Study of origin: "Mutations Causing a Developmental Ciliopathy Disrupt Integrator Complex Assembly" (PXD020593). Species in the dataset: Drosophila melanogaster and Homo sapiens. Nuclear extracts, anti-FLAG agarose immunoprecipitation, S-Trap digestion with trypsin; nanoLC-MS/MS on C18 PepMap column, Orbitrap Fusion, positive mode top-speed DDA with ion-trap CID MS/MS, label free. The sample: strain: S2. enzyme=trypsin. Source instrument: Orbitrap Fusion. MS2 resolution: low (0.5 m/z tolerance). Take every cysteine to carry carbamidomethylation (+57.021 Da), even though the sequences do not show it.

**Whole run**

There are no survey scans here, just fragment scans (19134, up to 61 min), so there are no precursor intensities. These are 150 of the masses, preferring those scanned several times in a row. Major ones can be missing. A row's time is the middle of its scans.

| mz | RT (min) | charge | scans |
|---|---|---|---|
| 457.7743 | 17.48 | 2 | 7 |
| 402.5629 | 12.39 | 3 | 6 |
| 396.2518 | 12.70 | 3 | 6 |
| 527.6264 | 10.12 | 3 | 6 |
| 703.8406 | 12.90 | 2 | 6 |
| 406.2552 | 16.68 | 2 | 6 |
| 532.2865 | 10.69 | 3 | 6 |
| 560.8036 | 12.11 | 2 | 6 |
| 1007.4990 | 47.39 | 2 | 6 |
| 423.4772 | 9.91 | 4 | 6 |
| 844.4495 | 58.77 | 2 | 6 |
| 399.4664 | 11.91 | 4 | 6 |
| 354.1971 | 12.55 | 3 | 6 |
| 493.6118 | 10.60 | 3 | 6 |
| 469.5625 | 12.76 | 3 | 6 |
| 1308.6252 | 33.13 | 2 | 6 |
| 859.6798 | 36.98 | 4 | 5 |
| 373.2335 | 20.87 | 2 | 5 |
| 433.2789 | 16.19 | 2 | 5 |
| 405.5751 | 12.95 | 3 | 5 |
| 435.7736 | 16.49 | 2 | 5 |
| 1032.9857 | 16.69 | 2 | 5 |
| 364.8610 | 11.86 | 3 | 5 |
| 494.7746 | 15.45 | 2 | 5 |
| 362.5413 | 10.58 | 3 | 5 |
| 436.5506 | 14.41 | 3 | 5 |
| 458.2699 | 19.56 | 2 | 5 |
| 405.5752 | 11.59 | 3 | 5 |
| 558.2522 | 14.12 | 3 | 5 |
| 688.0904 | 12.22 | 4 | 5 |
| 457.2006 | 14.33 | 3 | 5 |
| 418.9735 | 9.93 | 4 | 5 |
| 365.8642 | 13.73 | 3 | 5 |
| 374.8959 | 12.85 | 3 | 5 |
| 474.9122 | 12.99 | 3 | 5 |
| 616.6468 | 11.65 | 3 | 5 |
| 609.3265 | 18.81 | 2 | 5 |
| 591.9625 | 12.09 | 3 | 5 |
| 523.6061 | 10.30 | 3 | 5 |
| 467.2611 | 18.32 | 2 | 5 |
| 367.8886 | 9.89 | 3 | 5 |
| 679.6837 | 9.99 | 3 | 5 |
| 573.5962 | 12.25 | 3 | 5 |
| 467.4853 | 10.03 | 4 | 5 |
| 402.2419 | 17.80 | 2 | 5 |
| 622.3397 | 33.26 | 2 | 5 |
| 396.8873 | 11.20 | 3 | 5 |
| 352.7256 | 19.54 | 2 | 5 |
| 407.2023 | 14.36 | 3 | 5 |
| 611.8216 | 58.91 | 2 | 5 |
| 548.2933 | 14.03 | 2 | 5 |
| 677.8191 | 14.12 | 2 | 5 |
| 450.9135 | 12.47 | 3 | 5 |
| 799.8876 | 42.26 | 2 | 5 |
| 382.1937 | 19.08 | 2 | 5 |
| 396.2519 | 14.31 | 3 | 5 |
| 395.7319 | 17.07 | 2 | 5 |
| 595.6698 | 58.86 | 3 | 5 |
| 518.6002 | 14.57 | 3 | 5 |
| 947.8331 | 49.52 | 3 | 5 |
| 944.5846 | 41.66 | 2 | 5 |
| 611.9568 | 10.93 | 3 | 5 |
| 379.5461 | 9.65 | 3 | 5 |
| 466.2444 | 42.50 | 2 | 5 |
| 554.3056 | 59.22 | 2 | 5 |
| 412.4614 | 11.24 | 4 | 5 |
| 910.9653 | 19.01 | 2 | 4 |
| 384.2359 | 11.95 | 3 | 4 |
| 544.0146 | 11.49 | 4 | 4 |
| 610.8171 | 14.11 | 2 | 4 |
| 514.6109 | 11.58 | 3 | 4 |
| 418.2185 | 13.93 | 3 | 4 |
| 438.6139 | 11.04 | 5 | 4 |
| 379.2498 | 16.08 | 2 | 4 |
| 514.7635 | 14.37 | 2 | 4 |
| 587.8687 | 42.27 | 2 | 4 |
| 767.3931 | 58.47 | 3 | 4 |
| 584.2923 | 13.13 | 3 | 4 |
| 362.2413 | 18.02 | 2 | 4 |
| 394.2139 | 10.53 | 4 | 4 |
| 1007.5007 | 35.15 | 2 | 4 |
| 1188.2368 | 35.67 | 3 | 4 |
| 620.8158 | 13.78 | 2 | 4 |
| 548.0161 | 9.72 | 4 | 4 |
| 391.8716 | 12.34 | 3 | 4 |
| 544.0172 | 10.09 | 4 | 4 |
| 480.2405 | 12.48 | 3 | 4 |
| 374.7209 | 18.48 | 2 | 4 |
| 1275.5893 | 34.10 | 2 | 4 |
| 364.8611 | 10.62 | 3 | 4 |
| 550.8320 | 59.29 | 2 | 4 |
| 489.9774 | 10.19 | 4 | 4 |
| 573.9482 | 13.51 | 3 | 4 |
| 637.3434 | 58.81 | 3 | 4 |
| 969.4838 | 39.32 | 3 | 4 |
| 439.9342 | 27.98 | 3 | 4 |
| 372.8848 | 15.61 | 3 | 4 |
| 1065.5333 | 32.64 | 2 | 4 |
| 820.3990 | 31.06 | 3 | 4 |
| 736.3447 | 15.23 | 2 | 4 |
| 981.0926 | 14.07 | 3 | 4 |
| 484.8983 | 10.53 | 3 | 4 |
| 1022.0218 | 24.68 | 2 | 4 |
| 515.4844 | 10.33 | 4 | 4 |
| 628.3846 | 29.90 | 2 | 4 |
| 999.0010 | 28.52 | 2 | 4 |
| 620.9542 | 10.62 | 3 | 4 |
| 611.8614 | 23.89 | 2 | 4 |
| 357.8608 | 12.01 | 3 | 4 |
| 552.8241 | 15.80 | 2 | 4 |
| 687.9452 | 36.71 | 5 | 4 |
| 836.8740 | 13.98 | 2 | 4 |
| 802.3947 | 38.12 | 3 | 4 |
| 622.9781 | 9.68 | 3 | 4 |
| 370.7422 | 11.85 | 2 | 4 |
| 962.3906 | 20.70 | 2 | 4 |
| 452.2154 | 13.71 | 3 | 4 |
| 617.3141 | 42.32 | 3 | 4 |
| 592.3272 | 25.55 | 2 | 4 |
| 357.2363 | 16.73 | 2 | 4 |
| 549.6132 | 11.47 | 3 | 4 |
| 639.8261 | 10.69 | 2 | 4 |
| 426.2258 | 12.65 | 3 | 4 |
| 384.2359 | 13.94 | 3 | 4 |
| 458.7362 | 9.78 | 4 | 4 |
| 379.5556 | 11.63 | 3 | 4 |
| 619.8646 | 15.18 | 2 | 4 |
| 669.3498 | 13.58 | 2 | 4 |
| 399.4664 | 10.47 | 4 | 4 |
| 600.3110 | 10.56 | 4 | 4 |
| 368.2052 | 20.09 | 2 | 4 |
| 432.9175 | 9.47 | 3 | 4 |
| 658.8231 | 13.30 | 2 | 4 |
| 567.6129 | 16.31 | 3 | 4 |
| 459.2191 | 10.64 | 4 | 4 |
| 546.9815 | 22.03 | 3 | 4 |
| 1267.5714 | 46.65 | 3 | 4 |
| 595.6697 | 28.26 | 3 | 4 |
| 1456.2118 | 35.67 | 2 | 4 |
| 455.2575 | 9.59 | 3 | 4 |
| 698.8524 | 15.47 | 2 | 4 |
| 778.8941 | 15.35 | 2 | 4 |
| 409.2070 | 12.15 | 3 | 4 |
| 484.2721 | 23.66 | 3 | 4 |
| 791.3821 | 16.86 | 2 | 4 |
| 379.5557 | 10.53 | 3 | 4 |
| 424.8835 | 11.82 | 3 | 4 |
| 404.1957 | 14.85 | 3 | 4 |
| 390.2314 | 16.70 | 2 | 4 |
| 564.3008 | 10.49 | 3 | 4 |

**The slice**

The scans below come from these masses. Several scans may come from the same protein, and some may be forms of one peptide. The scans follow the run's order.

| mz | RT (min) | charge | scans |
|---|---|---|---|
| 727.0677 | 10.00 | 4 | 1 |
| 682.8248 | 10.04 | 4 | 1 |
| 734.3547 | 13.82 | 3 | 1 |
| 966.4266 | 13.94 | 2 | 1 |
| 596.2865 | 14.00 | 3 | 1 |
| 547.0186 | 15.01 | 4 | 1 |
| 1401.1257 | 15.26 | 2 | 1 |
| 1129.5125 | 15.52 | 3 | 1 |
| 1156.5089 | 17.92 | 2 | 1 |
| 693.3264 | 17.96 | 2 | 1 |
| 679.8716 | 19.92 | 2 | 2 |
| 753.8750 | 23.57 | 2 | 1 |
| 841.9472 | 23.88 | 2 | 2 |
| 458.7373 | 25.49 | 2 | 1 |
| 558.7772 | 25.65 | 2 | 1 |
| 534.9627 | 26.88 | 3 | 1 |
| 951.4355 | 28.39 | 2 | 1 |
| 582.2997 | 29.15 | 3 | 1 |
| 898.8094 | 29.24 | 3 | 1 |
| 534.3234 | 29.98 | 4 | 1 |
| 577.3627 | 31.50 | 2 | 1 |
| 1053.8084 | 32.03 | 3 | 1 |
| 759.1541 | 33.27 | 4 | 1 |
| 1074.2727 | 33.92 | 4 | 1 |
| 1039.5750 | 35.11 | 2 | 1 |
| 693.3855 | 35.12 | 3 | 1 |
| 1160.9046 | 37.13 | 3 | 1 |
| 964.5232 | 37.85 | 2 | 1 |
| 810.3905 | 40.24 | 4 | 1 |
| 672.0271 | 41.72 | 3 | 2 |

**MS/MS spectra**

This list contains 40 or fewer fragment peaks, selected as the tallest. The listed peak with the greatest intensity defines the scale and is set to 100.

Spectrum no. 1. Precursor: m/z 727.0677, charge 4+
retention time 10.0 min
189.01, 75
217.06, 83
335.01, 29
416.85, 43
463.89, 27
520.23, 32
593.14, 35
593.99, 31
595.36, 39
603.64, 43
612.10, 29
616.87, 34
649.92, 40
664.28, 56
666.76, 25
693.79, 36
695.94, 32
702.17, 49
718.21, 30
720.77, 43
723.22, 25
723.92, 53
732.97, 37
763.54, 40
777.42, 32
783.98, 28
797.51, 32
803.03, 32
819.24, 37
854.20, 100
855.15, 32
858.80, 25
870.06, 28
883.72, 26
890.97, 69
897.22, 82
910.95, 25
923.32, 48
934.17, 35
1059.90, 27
Call: SEESPEKHDTADNLEDKNSDAEESTK - high, 90%
Source protein: Kismet, isoform C (kis, B7Z002)
Peak annotations:
189.01 a(2)
217.06 b(2)
335.01 y(3)
520.23 b(9)++
593.14 y(5)
612.10 y(11)++
664.28 y(6)
720.77 b(13)++
777.42 b(14)++
854.20 y(23)+++
883.72 y(16)++
897.22 y(24)+++
934.17 y(17)++
1059.90 y(19)++

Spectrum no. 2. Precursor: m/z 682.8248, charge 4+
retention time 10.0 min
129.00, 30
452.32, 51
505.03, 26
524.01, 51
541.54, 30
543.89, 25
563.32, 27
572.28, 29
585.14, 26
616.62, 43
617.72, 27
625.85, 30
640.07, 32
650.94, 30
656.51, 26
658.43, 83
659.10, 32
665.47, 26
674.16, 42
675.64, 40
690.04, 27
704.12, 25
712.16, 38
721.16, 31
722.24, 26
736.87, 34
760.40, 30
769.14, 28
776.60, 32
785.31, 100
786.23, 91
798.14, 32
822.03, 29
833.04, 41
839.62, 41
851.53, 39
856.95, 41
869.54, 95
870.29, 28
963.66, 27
Call: SNKESTGVSTPAPGSASGSNSGNTTPAHK - high, 90%
Source protein: Kismet, isoform C (kis, B7Z002)
Peak annotations:
129.00 y(1)-H2O
452.32 y(4)
524.01 y(17)+++
704.12 b(7)
785.31 y(17)++
869.54 y(19)++
963.66 y(21)++

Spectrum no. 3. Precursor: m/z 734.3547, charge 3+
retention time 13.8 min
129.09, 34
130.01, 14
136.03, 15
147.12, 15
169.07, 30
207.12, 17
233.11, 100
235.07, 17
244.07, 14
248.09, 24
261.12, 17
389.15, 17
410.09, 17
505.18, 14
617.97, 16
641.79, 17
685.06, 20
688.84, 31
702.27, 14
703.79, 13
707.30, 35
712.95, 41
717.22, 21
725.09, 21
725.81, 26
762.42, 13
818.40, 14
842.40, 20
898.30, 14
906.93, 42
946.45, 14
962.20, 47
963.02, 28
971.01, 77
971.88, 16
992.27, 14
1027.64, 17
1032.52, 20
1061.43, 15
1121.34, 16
Call: M[Oxidation]IQECVTYVDKTPDKETK - very high, 99%
Source protein: GH11341p (Rpn5, Q9V3Z4)
Peak annotations:
129.09 y(1)-H2O
136.03 Y immonium
147.12 y(1)
233.11 a(2)
248.09 y(2)
261.12 b(2)
389.15 b(3)
505.18 y(4)
703.79 y(12)-H2O++
712.95 y(12)++
717.22 y(6)
762.42 y(13)++
818.40 y(7)
842.40 y(14)++
906.93 y(15)++
946.45 y(8)
971.01 y(16)++
1027.64 y(17)++
1061.43 y(9)

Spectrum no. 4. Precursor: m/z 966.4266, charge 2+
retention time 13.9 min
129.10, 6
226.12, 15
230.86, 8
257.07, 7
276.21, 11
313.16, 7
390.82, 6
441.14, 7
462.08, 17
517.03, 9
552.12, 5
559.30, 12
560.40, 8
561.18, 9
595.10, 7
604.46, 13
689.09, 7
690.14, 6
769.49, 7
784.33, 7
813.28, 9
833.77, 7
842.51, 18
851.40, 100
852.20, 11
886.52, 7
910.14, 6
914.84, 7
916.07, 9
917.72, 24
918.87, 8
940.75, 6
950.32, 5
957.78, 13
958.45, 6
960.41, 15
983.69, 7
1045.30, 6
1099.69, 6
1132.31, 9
Call: TEPQSGAEGDAAQEVGEEK - high, 90%
Source protein: Kismet, isoform C (kis, B7Z002)
Peak annotations:
129.10 y(1)-H2O
230.86 b(2)
276.21 y(2)
462.08 y(4)
561.18 y(5)
842.51 y(17)-H2O++
851.40 y(17)++
916.07 y(18)++
960.41 y(9)
1132.31 y(11)

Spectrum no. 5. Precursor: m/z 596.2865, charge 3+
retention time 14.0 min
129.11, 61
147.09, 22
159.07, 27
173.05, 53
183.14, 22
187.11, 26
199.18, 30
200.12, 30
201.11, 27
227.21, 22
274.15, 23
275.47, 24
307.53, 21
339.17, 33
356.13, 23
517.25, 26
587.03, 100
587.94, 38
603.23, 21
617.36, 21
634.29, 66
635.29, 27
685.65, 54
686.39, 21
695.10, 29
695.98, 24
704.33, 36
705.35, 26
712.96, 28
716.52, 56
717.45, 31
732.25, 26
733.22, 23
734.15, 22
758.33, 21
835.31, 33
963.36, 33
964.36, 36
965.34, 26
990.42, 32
Call: DGEDAADAAAAAPAKESVK - low, 60%
Source protein: Bacchus (Bacc, Q9VQF7), if the peptide is right
Peak annotations:
129.11 y(1)-H2O
147.09 y(1)
173.05 b(2)
274.15 a(3)
685.65 y(15)++
758.33 y(7)

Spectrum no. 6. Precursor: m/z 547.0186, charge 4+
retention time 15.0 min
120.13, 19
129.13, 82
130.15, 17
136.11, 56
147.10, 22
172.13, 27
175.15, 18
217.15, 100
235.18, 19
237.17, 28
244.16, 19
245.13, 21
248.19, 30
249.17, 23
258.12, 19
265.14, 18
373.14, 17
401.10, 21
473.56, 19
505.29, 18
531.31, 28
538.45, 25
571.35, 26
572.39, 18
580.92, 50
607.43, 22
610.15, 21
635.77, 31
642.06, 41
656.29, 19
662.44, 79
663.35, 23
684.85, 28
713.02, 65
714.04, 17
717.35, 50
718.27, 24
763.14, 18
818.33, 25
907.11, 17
Compared with scan 3, this peptide measures about 16.00 Da lighter. Recurring here: scan 3's y(1), y(2), y(4), y(6), y(7), y(12)++ and y(15)++. Moved by the same mass: scan 3's b(2) to 245.13, b(3) to 373.14.
Call: MIQECVTYVDKTPDKETK - very high, 99%
Source protein: GH11341p (Rpn5, Q9V3Z4)
Peak annotations:
129.13 y(1)-H2O
136.11 Y immonium
147.10 y(1)
217.15 a(2)
245.13 b(2)
248.19 y(2)
373.14 b(3)
505.29 y(4)
531.31 y(9)++
580.92 y(10)++
662.44 y(11)++
713.02 y(12)++
717.35 y(6)
718.27 y(6) iso1
818.33 y(7)
907.11 y(15)++

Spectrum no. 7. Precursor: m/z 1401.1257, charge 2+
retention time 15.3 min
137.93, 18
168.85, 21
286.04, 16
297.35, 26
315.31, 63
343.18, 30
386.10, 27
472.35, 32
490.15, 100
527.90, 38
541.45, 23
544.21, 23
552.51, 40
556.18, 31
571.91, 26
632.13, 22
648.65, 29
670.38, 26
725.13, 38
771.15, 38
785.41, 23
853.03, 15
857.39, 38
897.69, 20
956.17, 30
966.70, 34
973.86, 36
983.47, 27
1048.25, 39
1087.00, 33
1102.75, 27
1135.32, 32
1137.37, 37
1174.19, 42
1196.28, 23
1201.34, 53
Call: AAAADAAGDAADNGTSKDGEDAADAAAAAPAK - low, 60%
Source protein: Bacchus (Bacc, Q9VQF7), if the peptide is right
Peak annotations:
315.31 y(3)
386.10 y(4)
670.38 y(8)
785.41 y(9) or b(10)
973.86 y(21)++ or b(22)++
1137.37 b(26)++
1201.34 y(27)++

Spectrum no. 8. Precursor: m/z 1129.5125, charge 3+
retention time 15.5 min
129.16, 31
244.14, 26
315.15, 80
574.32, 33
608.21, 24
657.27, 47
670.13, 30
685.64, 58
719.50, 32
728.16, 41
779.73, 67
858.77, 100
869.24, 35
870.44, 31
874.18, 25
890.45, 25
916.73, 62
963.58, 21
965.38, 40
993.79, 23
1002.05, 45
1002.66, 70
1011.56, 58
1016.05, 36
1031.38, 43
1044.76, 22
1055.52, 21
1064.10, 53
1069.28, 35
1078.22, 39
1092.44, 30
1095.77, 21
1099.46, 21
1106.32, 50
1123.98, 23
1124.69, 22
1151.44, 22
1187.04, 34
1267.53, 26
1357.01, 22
Call: AAAEDKAAAADAAGDAADNGTSKDGEDAADAAAAAPAK - low, 60%
Source protein: Bacchus (Bacc, Q9VQF7), if the peptide is right
Peak annotations:
129.16 y(1)-H2O
315.15 y(3)
657.27 b(7)
685.64 b(16)++
858.77 y(19)++
1044.76 y(23)++
1099.46 a(13) or b(25)-H2O++
1357.01 y(31)-NH3++ or y(31)-H2O++

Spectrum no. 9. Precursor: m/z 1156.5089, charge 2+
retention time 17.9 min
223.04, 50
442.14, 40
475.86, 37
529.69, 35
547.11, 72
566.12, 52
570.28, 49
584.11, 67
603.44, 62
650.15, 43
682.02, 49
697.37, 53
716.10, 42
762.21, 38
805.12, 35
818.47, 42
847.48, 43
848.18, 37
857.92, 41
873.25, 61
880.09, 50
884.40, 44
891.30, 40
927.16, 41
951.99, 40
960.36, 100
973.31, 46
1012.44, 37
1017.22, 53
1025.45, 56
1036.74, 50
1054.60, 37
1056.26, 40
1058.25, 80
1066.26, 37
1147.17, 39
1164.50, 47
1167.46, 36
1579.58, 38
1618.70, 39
Call: SSADASTLNLSTGSESGAEERNE - high, 90%
Source protein: Kismet, isoform C (kis, B7Z002)
Peak annotations:
547.11 y(4)
847.48 b(9)
891.30 y(8)
960.36 b(10)
1147.17 parent-H2O++
1164.50 y(11)
1579.58 y(15)
1618.70 b(18)-H2O

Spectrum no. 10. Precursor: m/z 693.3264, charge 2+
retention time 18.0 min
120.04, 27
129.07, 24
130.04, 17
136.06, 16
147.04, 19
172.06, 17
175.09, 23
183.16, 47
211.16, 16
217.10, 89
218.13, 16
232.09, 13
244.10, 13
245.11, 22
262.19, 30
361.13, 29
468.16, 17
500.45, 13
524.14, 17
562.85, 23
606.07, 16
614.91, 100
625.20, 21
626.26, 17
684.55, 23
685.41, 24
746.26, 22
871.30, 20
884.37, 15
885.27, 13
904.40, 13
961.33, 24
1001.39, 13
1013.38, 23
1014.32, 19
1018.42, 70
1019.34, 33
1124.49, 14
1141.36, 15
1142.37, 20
Call: MIQECVTYVDK - very high, 99%
Source protein: GH11341p (Rpn5, Q9V3Z4)
Peak annotations:
129.07 y(1)-H2O
136.06 Y immonium
147.04 y(1)
217.10 a(2)
244.10 y(2)-H2O
245.11 b(2)
262.19 y(2)
361.13 y(3)
524.14 y(4)
625.20 y(5)
684.55 parent-H2O++
884.37 y(7)
1013.38 y(8)
1014.32 y(8) iso1
1124.49 b(9)
1141.36 y(9)

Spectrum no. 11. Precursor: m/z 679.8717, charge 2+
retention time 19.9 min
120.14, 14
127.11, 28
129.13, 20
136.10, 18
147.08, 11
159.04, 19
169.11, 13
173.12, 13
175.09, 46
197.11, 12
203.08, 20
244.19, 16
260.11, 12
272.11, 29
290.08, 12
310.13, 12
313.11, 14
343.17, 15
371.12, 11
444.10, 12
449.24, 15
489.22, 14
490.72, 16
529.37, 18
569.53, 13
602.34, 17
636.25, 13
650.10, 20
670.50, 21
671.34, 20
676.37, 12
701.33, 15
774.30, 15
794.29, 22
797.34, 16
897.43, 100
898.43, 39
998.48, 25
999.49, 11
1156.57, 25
Call: AMSATPVVLSSAPK - very high, 99%
Source protein: RNA-binding protein 42 (Dmel\CG2931, Q9VND7)
Peak annotations:
129.13 y(1)-H2O
147.08 y(1)
175.09 a(2)
203.08 b(2)
244.19 y(2)
272.11 b(3)-H2O
290.08 b(3)
343.17 b(4)-H2O
444.10 b(5)-H2O
449.24 y(9)++
489.22 y(5)
602.34 y(6)
701.33 y(7)
897.43 y(9)
898.43 y(9) iso1
998.48 y(10)
999.49 y(10) iso1
1156.57 y(12)

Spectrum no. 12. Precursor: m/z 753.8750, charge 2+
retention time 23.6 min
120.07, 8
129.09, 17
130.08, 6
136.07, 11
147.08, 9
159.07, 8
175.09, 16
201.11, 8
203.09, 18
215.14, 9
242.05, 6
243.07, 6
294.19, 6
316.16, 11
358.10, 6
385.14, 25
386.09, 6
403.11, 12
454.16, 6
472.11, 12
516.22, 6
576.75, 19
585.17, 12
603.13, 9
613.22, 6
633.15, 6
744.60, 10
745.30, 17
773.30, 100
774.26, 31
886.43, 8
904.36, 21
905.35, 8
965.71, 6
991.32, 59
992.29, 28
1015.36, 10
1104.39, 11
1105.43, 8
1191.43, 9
Call: AMLSISMPSASQAGR - very high, 99%
Source protein: Nuclear RNA export factor 1 (sbr, Q9U1H9)
Peak annotations:
175.09 y(1) or a(2)
203.09 b(2)
215.14 y(2)-NH3
316.16 b(3)
385.14 b(4)-H2O
386.09 b(4)-H2O iso1
403.11 b(4)
516.22 b(5)
585.17 b(6)-H2O
603.13 b(6)
744.60 parent-H2O++
773.30 y(8)
774.26 y(8) iso1
886.43 y(9)-H2O
904.36 y(9)
905.35 y(9) iso1
991.32 y(10)
992.29 y(10) iso1
1104.39 y(11)
1105.43 y(11) iso1
1191.43 y(12)

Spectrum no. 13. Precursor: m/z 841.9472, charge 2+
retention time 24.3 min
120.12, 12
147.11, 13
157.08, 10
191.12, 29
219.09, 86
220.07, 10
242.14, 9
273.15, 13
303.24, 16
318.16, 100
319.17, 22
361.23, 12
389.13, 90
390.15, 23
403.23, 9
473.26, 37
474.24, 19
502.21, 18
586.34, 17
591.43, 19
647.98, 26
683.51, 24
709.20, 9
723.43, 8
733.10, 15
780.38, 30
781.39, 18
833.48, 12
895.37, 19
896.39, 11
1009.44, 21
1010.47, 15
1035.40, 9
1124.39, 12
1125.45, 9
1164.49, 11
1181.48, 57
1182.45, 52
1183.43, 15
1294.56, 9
Call: unidentified

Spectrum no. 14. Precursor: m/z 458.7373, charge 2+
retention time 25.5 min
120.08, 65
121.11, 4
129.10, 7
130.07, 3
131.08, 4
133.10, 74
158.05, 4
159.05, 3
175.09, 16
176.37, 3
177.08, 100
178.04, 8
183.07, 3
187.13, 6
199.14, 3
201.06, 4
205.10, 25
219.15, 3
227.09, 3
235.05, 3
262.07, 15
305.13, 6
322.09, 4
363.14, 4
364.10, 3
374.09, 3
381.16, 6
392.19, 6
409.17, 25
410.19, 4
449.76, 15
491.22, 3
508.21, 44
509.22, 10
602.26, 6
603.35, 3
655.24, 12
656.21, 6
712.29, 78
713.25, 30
Call: GFGFVSFR - very high, 99%
Source protein: RNA-binding protein 42 (Dmel\CG2931, Q9VND7)
Peak annotations:
120.08 F immonium
158.05 y(1)-NH3
175.09 y(1)
177.08 a(2)
187.13 b(2)-H2O
205.10 b(2)
262.07 b(3)
305.13 y(2)-NH3
322.09 y(2)
381.16 a(4)
392.19 y(3)-NH3
409.17 y(3) or b(4)
449.76 parent-H2O++
508.21 y(4)
509.22 y(4) iso1
655.24 y(5)
656.21 y(5) iso1
712.29 y(6)
713.25 y(6) iso1

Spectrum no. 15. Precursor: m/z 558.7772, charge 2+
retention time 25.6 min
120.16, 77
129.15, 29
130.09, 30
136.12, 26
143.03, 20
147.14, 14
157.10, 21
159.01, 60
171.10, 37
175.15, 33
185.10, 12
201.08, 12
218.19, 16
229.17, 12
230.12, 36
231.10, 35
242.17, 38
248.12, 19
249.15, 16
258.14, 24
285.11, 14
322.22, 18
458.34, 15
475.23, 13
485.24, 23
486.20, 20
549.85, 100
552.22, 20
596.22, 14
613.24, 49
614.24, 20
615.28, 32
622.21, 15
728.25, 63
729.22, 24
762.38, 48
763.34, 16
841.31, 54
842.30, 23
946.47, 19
Call: QFLDQYFR - very high, 99%
Source protein: Nuclear RNA export factor 1 (sbr, Q9U1H9)
Peak annotations:
120.16 F immonium
136.12 Y immonium
157.10 y(1)-H2O
175.15 y(1)
248.12 a(2)
258.14 b(2)-H2O
322.22 y(2)
485.24 y(3)
549.85 parent-H2O++
596.22 y(4)-NH3
613.24 y(4)
728.25 y(5)
729.22 y(5) iso1
841.31 y(6)
842.30 y(6) iso1

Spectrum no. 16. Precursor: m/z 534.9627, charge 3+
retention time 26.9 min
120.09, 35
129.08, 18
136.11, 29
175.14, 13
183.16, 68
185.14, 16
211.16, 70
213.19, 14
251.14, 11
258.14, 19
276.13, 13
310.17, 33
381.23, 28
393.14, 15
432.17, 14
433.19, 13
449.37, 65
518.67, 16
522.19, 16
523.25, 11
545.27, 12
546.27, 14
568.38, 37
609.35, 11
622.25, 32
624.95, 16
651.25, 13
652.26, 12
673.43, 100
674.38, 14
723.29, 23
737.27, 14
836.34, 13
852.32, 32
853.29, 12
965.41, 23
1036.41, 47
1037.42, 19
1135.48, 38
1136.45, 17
Call: SGIPLVAIDDAFKEK - very high, 99%
Source protein: Nuclear RNA export factor 1 (sbr, Q9U1H9)
Peak annotations:
120.09 F immonium
129.08 y(1)-H2O
258.14 b(3)
276.13 y(2)
449.37 y(12)+++
518.67 y(9)++
568.38 y(10)++
622.25 y(5)
624.95 y(11)++
673.43 y(12)++
737.27 y(6)
852.32 y(7)
853.29 y(7) iso1
965.41 y(8)
1036.41 y(9)
1037.42 y(9) iso1
1135.48 y(10)
1136.45 y(10) iso1

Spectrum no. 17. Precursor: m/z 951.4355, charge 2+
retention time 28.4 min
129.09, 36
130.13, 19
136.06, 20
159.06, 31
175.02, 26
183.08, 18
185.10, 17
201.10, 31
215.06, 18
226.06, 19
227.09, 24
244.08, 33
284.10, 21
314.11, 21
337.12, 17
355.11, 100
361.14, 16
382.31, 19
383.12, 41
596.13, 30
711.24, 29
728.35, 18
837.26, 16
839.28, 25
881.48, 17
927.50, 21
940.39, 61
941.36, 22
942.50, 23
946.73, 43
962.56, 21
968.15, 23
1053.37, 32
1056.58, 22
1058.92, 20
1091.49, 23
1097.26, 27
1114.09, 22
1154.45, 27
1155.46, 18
Call: no peptide assigned

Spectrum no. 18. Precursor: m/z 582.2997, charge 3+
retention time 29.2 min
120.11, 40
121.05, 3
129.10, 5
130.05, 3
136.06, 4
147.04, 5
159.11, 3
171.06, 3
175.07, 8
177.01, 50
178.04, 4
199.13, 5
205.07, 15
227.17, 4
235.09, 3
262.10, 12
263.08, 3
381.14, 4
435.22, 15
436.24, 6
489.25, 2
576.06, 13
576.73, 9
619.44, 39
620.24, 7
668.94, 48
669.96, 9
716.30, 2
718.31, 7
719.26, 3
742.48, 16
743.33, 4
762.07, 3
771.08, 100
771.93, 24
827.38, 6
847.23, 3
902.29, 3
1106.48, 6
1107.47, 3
Against scan 14, this peptide measures about 828.42 Da heavier. Shared peaks include scan 14's b(2), b(3) and y(1).
Call: GFGFVSFREPADFIR - very high, 99%
Source protein: RNA-binding protein 42 (Dmel\CG2931, Q9VND7)
Peak annotations:
120.11 F immonium
175.07 y(1)
177.01 a(2)
205.07 b(2)
262.10 b(3)
381.14 a(4)
435.22 y(3)
436.24 y(3) iso1
576.06 y(9)++
619.44 y(10)++
668.94 y(11)++
718.31 y(6)
719.26 y(6) iso1
742.48 y(12)++
771.08 y(13)++
1106.48 b(10)-H2O

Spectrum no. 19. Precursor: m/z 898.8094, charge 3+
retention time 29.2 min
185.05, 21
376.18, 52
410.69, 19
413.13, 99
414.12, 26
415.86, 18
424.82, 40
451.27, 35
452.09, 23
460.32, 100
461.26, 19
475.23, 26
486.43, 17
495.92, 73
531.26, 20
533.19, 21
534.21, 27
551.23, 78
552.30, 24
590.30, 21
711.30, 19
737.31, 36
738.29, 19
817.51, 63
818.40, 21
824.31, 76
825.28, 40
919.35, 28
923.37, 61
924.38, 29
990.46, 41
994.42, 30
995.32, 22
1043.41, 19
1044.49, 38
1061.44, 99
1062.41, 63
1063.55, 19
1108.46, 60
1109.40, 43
Call: QSVHVPTVAAAPSIDINAVSFDVTQK - very high, 99%
Source protein: RNA-binding protein 42 (Dmel\CG2931, Q9VND7)
Peak annotations:
376.18 y(3)
424.82 b(8)++
460.32 b(9)++
475.23 y(4)
495.92 b(10)++
531.26 b(11)++
533.19 b(5)-H2O
534.21 b(5)-NH3
551.23 b(5)
552.30 b(5) iso1
590.30 y(5)
737.31 y(6)
738.29 y(6) iso1
817.51 y(15)++
824.31 y(7)
825.28 y(7) iso1
919.35 b(9)
923.37 y(8)
924.38 y(8) iso1
990.46 b(10)
994.42 y(9)
995.32 y(9) iso1
1043.41 b(11)-H2O
1061.44 b(11)
1062.41 b(11) iso1
1108.46 y(10)
1109.40 y(10) iso1

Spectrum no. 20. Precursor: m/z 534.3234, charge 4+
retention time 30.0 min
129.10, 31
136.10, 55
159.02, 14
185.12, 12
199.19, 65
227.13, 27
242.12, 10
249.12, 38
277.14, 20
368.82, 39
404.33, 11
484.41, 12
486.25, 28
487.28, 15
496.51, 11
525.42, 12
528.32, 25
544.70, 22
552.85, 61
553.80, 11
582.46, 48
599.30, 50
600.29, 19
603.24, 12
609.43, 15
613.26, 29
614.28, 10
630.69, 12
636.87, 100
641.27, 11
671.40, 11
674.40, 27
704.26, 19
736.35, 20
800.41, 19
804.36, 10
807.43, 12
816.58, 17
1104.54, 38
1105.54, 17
Call: ILYLGDNKIPSLAHLVVLR - very high, 99%
Source protein: Nuclear RNA export factor 1 (sbr, Q9U1H9)
Peak annotations:
136.10 Y immonium
199.19 a(2)
227.13 b(2)
368.82 y(6)++ or y(10)+++
404.33 y(7)++
486.25 y(4)
552.85 y(10)++
582.46 y(16)+++
599.30 y(5)
600.29 y(5) iso1
609.43 y(11)++
636.87 y(17)+++
674.40 y(18)+++
736.35 y(6)
807.43 y(7)
816.58 y(15)++
1104.54 y(10)
1105.54 y(10) iso1

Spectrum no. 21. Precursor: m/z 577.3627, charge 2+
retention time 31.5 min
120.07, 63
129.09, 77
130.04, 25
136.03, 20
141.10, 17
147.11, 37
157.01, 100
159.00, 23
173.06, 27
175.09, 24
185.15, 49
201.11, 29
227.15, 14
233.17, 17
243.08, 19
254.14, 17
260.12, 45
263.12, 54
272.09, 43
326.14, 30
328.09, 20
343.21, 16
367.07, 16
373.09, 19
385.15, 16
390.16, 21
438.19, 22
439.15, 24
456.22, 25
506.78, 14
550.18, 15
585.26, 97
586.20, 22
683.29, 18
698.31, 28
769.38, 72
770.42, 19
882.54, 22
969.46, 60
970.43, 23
Call: ALSLALPLDLK - very high, 99%
Source protein: Uncharacterized protein (Dmel\CG42487, E1JIZ7)
Peak annotations:
129.09 y(1)-H2O
147.11 y(1)
157.01 a(2)
185.15 b(2)
243.08 y(2)-NH3
254.14 b(3)-H2O
260.12 y(2)
272.09 b(3)
385.15 b(4)
438.19 b(5)-H2O
456.22 b(5)
585.26 y(5)
586.20 y(5) iso1
698.31 y(6)
769.38 y(7)
770.42 y(7) iso1
882.54 y(8)
969.46 y(9)
970.43 y(9) iso1

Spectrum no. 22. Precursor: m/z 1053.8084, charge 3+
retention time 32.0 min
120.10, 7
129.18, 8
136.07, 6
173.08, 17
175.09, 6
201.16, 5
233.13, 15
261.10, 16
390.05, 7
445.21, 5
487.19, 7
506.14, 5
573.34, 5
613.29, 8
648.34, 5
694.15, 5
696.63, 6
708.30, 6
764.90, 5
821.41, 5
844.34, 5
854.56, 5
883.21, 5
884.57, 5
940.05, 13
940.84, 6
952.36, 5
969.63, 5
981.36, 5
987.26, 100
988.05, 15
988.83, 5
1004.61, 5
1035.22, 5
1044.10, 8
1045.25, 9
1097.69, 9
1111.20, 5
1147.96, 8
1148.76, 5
Call: SLPYEDCTWELEEDVDNDKIEQYLR - high, 90%
Source protein: Kismet, isoform C (kis, B7Z002)
Peak annotations:
136.07 Y immonium
173.08 a(2)
175.09 y(1)
201.16 b(2)
708.30 y(5)
821.41 y(6)
884.57 b(14)++
940.05 y(15)++
987.26 y(23)+++
1004.61 y(16)++
1097.69 y(17)++
1147.96 y(18)++

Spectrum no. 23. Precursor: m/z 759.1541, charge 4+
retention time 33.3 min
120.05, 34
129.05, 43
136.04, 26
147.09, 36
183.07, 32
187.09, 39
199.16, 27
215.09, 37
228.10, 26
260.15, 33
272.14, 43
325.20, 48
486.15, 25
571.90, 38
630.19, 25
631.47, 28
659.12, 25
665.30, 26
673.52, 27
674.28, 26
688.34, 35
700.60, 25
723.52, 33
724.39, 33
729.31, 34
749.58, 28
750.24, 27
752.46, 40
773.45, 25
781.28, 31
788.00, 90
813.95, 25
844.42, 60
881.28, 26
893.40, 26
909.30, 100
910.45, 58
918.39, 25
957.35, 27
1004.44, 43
Call: GDLHPTKEELAALAAGLPLNLGASMSSIEK - high, 90%
Source protein: Kismet, isoform C (kis, B7Z002)
Peak annotations:
129.05 y(1)-H2O
147.09 y(1)
688.34 b(13)++
781.28 y(7)
788.00 b(16)++
844.42 b(17)++
893.40 b(18)++
909.30 y(9)
910.45 y(9) iso1
957.35 y(20)++ or b(29)-H2O+++

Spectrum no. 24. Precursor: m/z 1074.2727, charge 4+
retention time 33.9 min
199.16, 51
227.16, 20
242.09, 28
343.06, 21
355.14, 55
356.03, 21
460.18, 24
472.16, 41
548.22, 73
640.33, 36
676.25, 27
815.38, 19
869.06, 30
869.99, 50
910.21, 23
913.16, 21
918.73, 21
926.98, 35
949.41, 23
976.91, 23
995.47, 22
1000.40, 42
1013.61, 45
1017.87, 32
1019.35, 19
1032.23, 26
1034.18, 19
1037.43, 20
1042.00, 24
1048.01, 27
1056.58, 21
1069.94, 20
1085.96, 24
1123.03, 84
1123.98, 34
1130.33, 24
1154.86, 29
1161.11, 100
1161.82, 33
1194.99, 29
Call: ILQACEVNPVDEHQLQYEEFNPFTICGISWKPLYR - high, 90%
Source protein: Coatomer subunit alpha (alphaCOP, Q9W0B8)
Peak annotations:
199.16 a(2)
227.16 b(2)
355.14 b(3)
548.22 y(4)
640.33 y(10)++
676.25 y(5)
949.41 y(7)
1019.35 b(17)++ or y(24)+++
1069.94 parent-H2O++++
1123.03 y(27)+++
1161.11 y(28)+++

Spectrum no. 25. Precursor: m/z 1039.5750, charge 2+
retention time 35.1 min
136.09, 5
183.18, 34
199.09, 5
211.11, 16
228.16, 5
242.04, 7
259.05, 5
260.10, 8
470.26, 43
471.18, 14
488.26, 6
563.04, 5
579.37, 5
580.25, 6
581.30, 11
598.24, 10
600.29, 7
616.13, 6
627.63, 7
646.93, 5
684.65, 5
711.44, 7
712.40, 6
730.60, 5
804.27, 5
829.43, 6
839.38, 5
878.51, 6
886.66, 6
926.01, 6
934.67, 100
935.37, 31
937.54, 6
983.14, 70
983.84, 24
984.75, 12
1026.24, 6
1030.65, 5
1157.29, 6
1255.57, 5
Call: LPPPYEEADELIIQPILK - high, 90%
Source protein: Kismet, isoform C (kis, B7Z002)
Peak annotations:
136.09 Y immonium
183.18 a(2)
211.11 b(2)
242.04 y(2)-H2O
260.10 y(2)
470.26 y(4)
471.18 y(4) iso1
580.25 y(5)-H2O
581.30 y(5)-NH3
598.24 y(5)
711.44 y(6)
934.67 y(16)++
937.54 y(8)
983.14 y(17)++
1030.65 parent-H2O++

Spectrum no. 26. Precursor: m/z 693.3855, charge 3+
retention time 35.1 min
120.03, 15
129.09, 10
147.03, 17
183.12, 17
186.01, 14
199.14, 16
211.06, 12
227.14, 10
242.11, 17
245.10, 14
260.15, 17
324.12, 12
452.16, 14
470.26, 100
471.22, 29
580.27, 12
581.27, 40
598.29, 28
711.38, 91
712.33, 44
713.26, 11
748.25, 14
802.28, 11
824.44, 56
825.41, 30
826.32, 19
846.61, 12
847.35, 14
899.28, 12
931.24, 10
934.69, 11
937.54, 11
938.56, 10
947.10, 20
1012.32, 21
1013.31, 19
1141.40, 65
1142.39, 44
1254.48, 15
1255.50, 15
Same neutral mass as scan 25, in a different charge state and at about the same time. The peaks in common include that scan's b(2), y(2), y(4), y(5), y(6), y(8) and y(16)++.
Call: LPPPYEEADELIIQPILK - very high, 99%
Source protein: Kismet, isoform C (kis, B7Z002)
Peak annotations:
129.09 y(1)-H2O
147.03 y(1)
183.12 a(2)
211.06 b(2)
242.11 y(2)-H2O
260.15 y(2)
452.16 y(4)-H2O
470.26 y(4)
471.22 y(4) iso1
580.27 y(5)-H2O
581.27 y(5)-NH3
598.29 y(5)
711.38 y(6)
712.33 y(6) iso1
824.44 y(7)
825.41 y(7) iso1
934.69 y(16)++
937.54 y(8)
1012.32 b(9)
1141.40 b(10)
1142.39 b(10) iso1
1254.48 b(11)

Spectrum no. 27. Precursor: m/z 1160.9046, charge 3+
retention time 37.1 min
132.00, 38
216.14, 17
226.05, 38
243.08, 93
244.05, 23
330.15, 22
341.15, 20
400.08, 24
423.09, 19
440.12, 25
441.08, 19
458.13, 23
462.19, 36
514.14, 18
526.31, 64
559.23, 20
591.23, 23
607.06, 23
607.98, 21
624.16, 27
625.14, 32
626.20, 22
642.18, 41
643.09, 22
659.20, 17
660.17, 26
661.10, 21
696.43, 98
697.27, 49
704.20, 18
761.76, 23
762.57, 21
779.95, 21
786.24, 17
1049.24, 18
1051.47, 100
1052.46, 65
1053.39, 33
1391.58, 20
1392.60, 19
Call: NQSQTTPTAADMAQLSSLLMPGADPHLLESLSR - high, 90%
Source protein: Kismet, isoform C (kis, B7Z002)
Peak annotations:
132.00 y(2)++
226.05 b(2)-NH3
243.08 b(2)
330.15 b(3)
440.12 b(4)-H2O
458.13 b(4)
462.19 y(4)
526.31 y(9)++
559.23 b(5)
591.23 y(5)
642.18 b(6)-H2O
643.09 b(6)-H2O iso1
659.20 b(13)++
660.17 b(6)
696.43 y(13)++
704.20 y(6)
761.76 y(14)++
779.95 b(15)++
1051.47 y(9)
1052.46 y(9) iso1
1391.58 y(13)
1392.60 y(13) iso1

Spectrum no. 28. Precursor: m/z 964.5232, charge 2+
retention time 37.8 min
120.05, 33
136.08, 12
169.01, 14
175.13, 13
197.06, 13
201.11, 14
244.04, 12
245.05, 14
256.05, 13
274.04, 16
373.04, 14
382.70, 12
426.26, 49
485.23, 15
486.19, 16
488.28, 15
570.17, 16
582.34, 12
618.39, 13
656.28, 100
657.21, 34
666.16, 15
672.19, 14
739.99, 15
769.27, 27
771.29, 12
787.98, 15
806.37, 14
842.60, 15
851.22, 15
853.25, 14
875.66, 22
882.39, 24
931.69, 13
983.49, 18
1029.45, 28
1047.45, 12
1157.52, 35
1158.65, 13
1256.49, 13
Call: GDTVLWVQFLIPAANQR - very high, 99%
Source protein: DNA ligase (DNAlig3, Q9VG84)
Peak annotations:
120.05 F immonium
175.13 y(1)
256.05 b(3)-H2O
274.04 b(3)
373.04 b(4)
486.19 b(5)
488.28 y(4)
656.28 y(6)
657.21 y(6) iso1
672.19 b(6)
769.27 y(7)
771.29 b(7)
882.39 y(8)
1029.45 y(9)
1157.52 y(10)
1158.65 y(10) iso1
1256.49 y(11)

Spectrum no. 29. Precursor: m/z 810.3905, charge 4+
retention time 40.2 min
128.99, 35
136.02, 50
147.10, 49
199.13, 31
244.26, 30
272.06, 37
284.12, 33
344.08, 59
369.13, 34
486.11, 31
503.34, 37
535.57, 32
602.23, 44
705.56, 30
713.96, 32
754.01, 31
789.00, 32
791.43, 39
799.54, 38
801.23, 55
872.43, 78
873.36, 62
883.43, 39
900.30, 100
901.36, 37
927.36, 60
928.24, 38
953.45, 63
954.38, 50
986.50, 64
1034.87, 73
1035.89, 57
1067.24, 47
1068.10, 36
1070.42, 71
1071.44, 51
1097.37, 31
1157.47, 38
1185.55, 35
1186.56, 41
Call: not identified

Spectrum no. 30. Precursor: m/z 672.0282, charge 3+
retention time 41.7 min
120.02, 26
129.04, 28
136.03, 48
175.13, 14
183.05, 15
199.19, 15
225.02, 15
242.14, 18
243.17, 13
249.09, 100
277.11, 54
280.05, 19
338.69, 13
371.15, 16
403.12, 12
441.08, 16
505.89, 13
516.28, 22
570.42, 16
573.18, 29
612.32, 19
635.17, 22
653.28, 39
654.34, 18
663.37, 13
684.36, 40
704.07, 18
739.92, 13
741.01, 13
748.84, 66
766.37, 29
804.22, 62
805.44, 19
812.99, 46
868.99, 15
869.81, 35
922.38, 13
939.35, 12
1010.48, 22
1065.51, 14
Call: LYLQEVEEMLLHLVER - very high, 99%
Source protein: DNA ligase (DNAlig3, Q9VG84)
Peak annotations:
136.03 Y immonium
175.13 y(1)
249.09 a(2)
277.11 b(2)
403.12 y(3)
505.89 y(8)++
516.28 y(4)
570.42 y(9)++
635.17 y(10)++ or y(5)-H2O
653.28 y(5)
654.34 y(5) iso1
684.36 y(11)++
739.92 y(12)-H2O++
748.84 y(12)++
766.37 y(6)
812.99 y(13)++
869.81 y(14)++
1010.48 y(8)

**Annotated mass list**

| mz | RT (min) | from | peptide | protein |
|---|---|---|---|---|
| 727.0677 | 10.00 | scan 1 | SEESPEKHDTADNLEDKNSDAEESTK | kis |
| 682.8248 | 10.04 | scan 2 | SNKESTGVSTPAPGSASGSNSGNTTPAHK | kis |
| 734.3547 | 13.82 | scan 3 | M[Oxidation]IQECVTYVDKTPDKETK | Rpn5 |
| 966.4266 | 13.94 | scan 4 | TEPQSGAEGDAAQEVGEEK | kis |
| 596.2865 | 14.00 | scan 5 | DGEDAADAAAAAPAKESVK (uncertain) | Bacc, if the peptide is right |
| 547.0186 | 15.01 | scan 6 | MIQECVTYVDKTPDKETK | Rpn5 |
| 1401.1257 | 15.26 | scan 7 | AAAADAAGDAADNGTSKDGEDAADAAAAAPAK (uncertain) | Bacc, if the peptide is right |
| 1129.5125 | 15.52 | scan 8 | AAAEDKAAAADAAGDAADNGTSKDGEDAADAAAAAPAK (uncertain) | Bacc, if the peptide is right |
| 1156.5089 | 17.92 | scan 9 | SSADASTLNLSTGSESGAEERNE | kis |
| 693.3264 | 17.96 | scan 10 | MIQECVTYVDK | Rpn5 |
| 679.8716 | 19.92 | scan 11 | AMSATPVVLSSAPK | RNA-binding protein 42 (Q9VND7) |
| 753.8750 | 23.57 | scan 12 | AMLSISMPSASQAGR | sbr |
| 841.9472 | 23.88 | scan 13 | no label | - |
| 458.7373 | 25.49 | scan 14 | GFGFVSFR | RNA-binding protein 42 (Q9VND7) |
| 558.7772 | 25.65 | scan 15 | QFLDQYFR | sbr |
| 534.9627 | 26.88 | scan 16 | SGIPLVAIDDAFKEK | sbr |
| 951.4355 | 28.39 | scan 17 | no label | - |
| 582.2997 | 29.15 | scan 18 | GFGFVSFREPADFIR | RNA-binding protein 42 (Q9VND7) |
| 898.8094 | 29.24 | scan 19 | QSVHVPTVAAAPSIDINAVSFDVTQK | RNA-binding protein 42 (Q9VND7) |
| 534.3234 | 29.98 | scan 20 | ILYLGDNKIPSLAHLVVLR | sbr |
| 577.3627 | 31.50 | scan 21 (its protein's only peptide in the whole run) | ALSLALPLDLK | Uncharacterized protein (E1JIZ7) (rests on one peptide) |
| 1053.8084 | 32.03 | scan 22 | SLPYEDCTWELEEDVDNDKIEQYLR | kis |
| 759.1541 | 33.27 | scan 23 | GDLHPTKEELAALAAGLPLNLGASMSSIEK | kis |
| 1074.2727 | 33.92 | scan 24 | ILQACEVNPVDEHQLQYEEFNPFTICGISWKPLYR | alphaCOP |
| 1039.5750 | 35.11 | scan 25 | LPPPYEEADELIIQPILK | kis |
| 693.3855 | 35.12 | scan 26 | LPPPYEEADELIIQPILK | kis |
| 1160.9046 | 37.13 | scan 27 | NQSQTTPTAADMAQLSSLLMPGADPHLLESLSR | kis |
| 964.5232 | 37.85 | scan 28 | GDTVLWVQFLIPAANQR | DNAlig3 |
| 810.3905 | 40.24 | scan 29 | no label | - |
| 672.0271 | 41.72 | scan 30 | LYLQEVEEMLLHLVER | DNAlig3 |

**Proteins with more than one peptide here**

- Scans 1, 2, 4, 9, 22, 23, 25, 26 and 27: 8 peptides of Kismet, isoform C (kis, B7Z002). These scans cover residues 1574-1592, 1969-1993, 2792-2820, 3694-3719, 4986-5018, 5266-5295, 5390-5407 and 5495-5517 of its 5517 residues.
- Scans 3, 6 and 10: 2 peptides of GH11341p (Rpn5, Q9V3Z4). These scans cover residues 104-121 of its 502 residues.
- Scans 11, 14, 18 and 19: 4 peptides of RNA-binding protein 42 (Dmel\CG2931, Q9VND7). These scans cover residues 89-102, 108-133 and 240-254 of its 302 residues.
- Scans 12, 15, 16 and 20: 4 peptides of Nuclear RNA export factor 1 (sbr, Q9U1H9). These scans cover residues 188-202, 284-302, 378-385 and 403-417 of its 672 residues.
- Scans 28 and 30: 2 peptides of DNA ligase (DNAlig3, Q9VG84). These scans cover residues 71-87 and 143-158 of its 806 residues.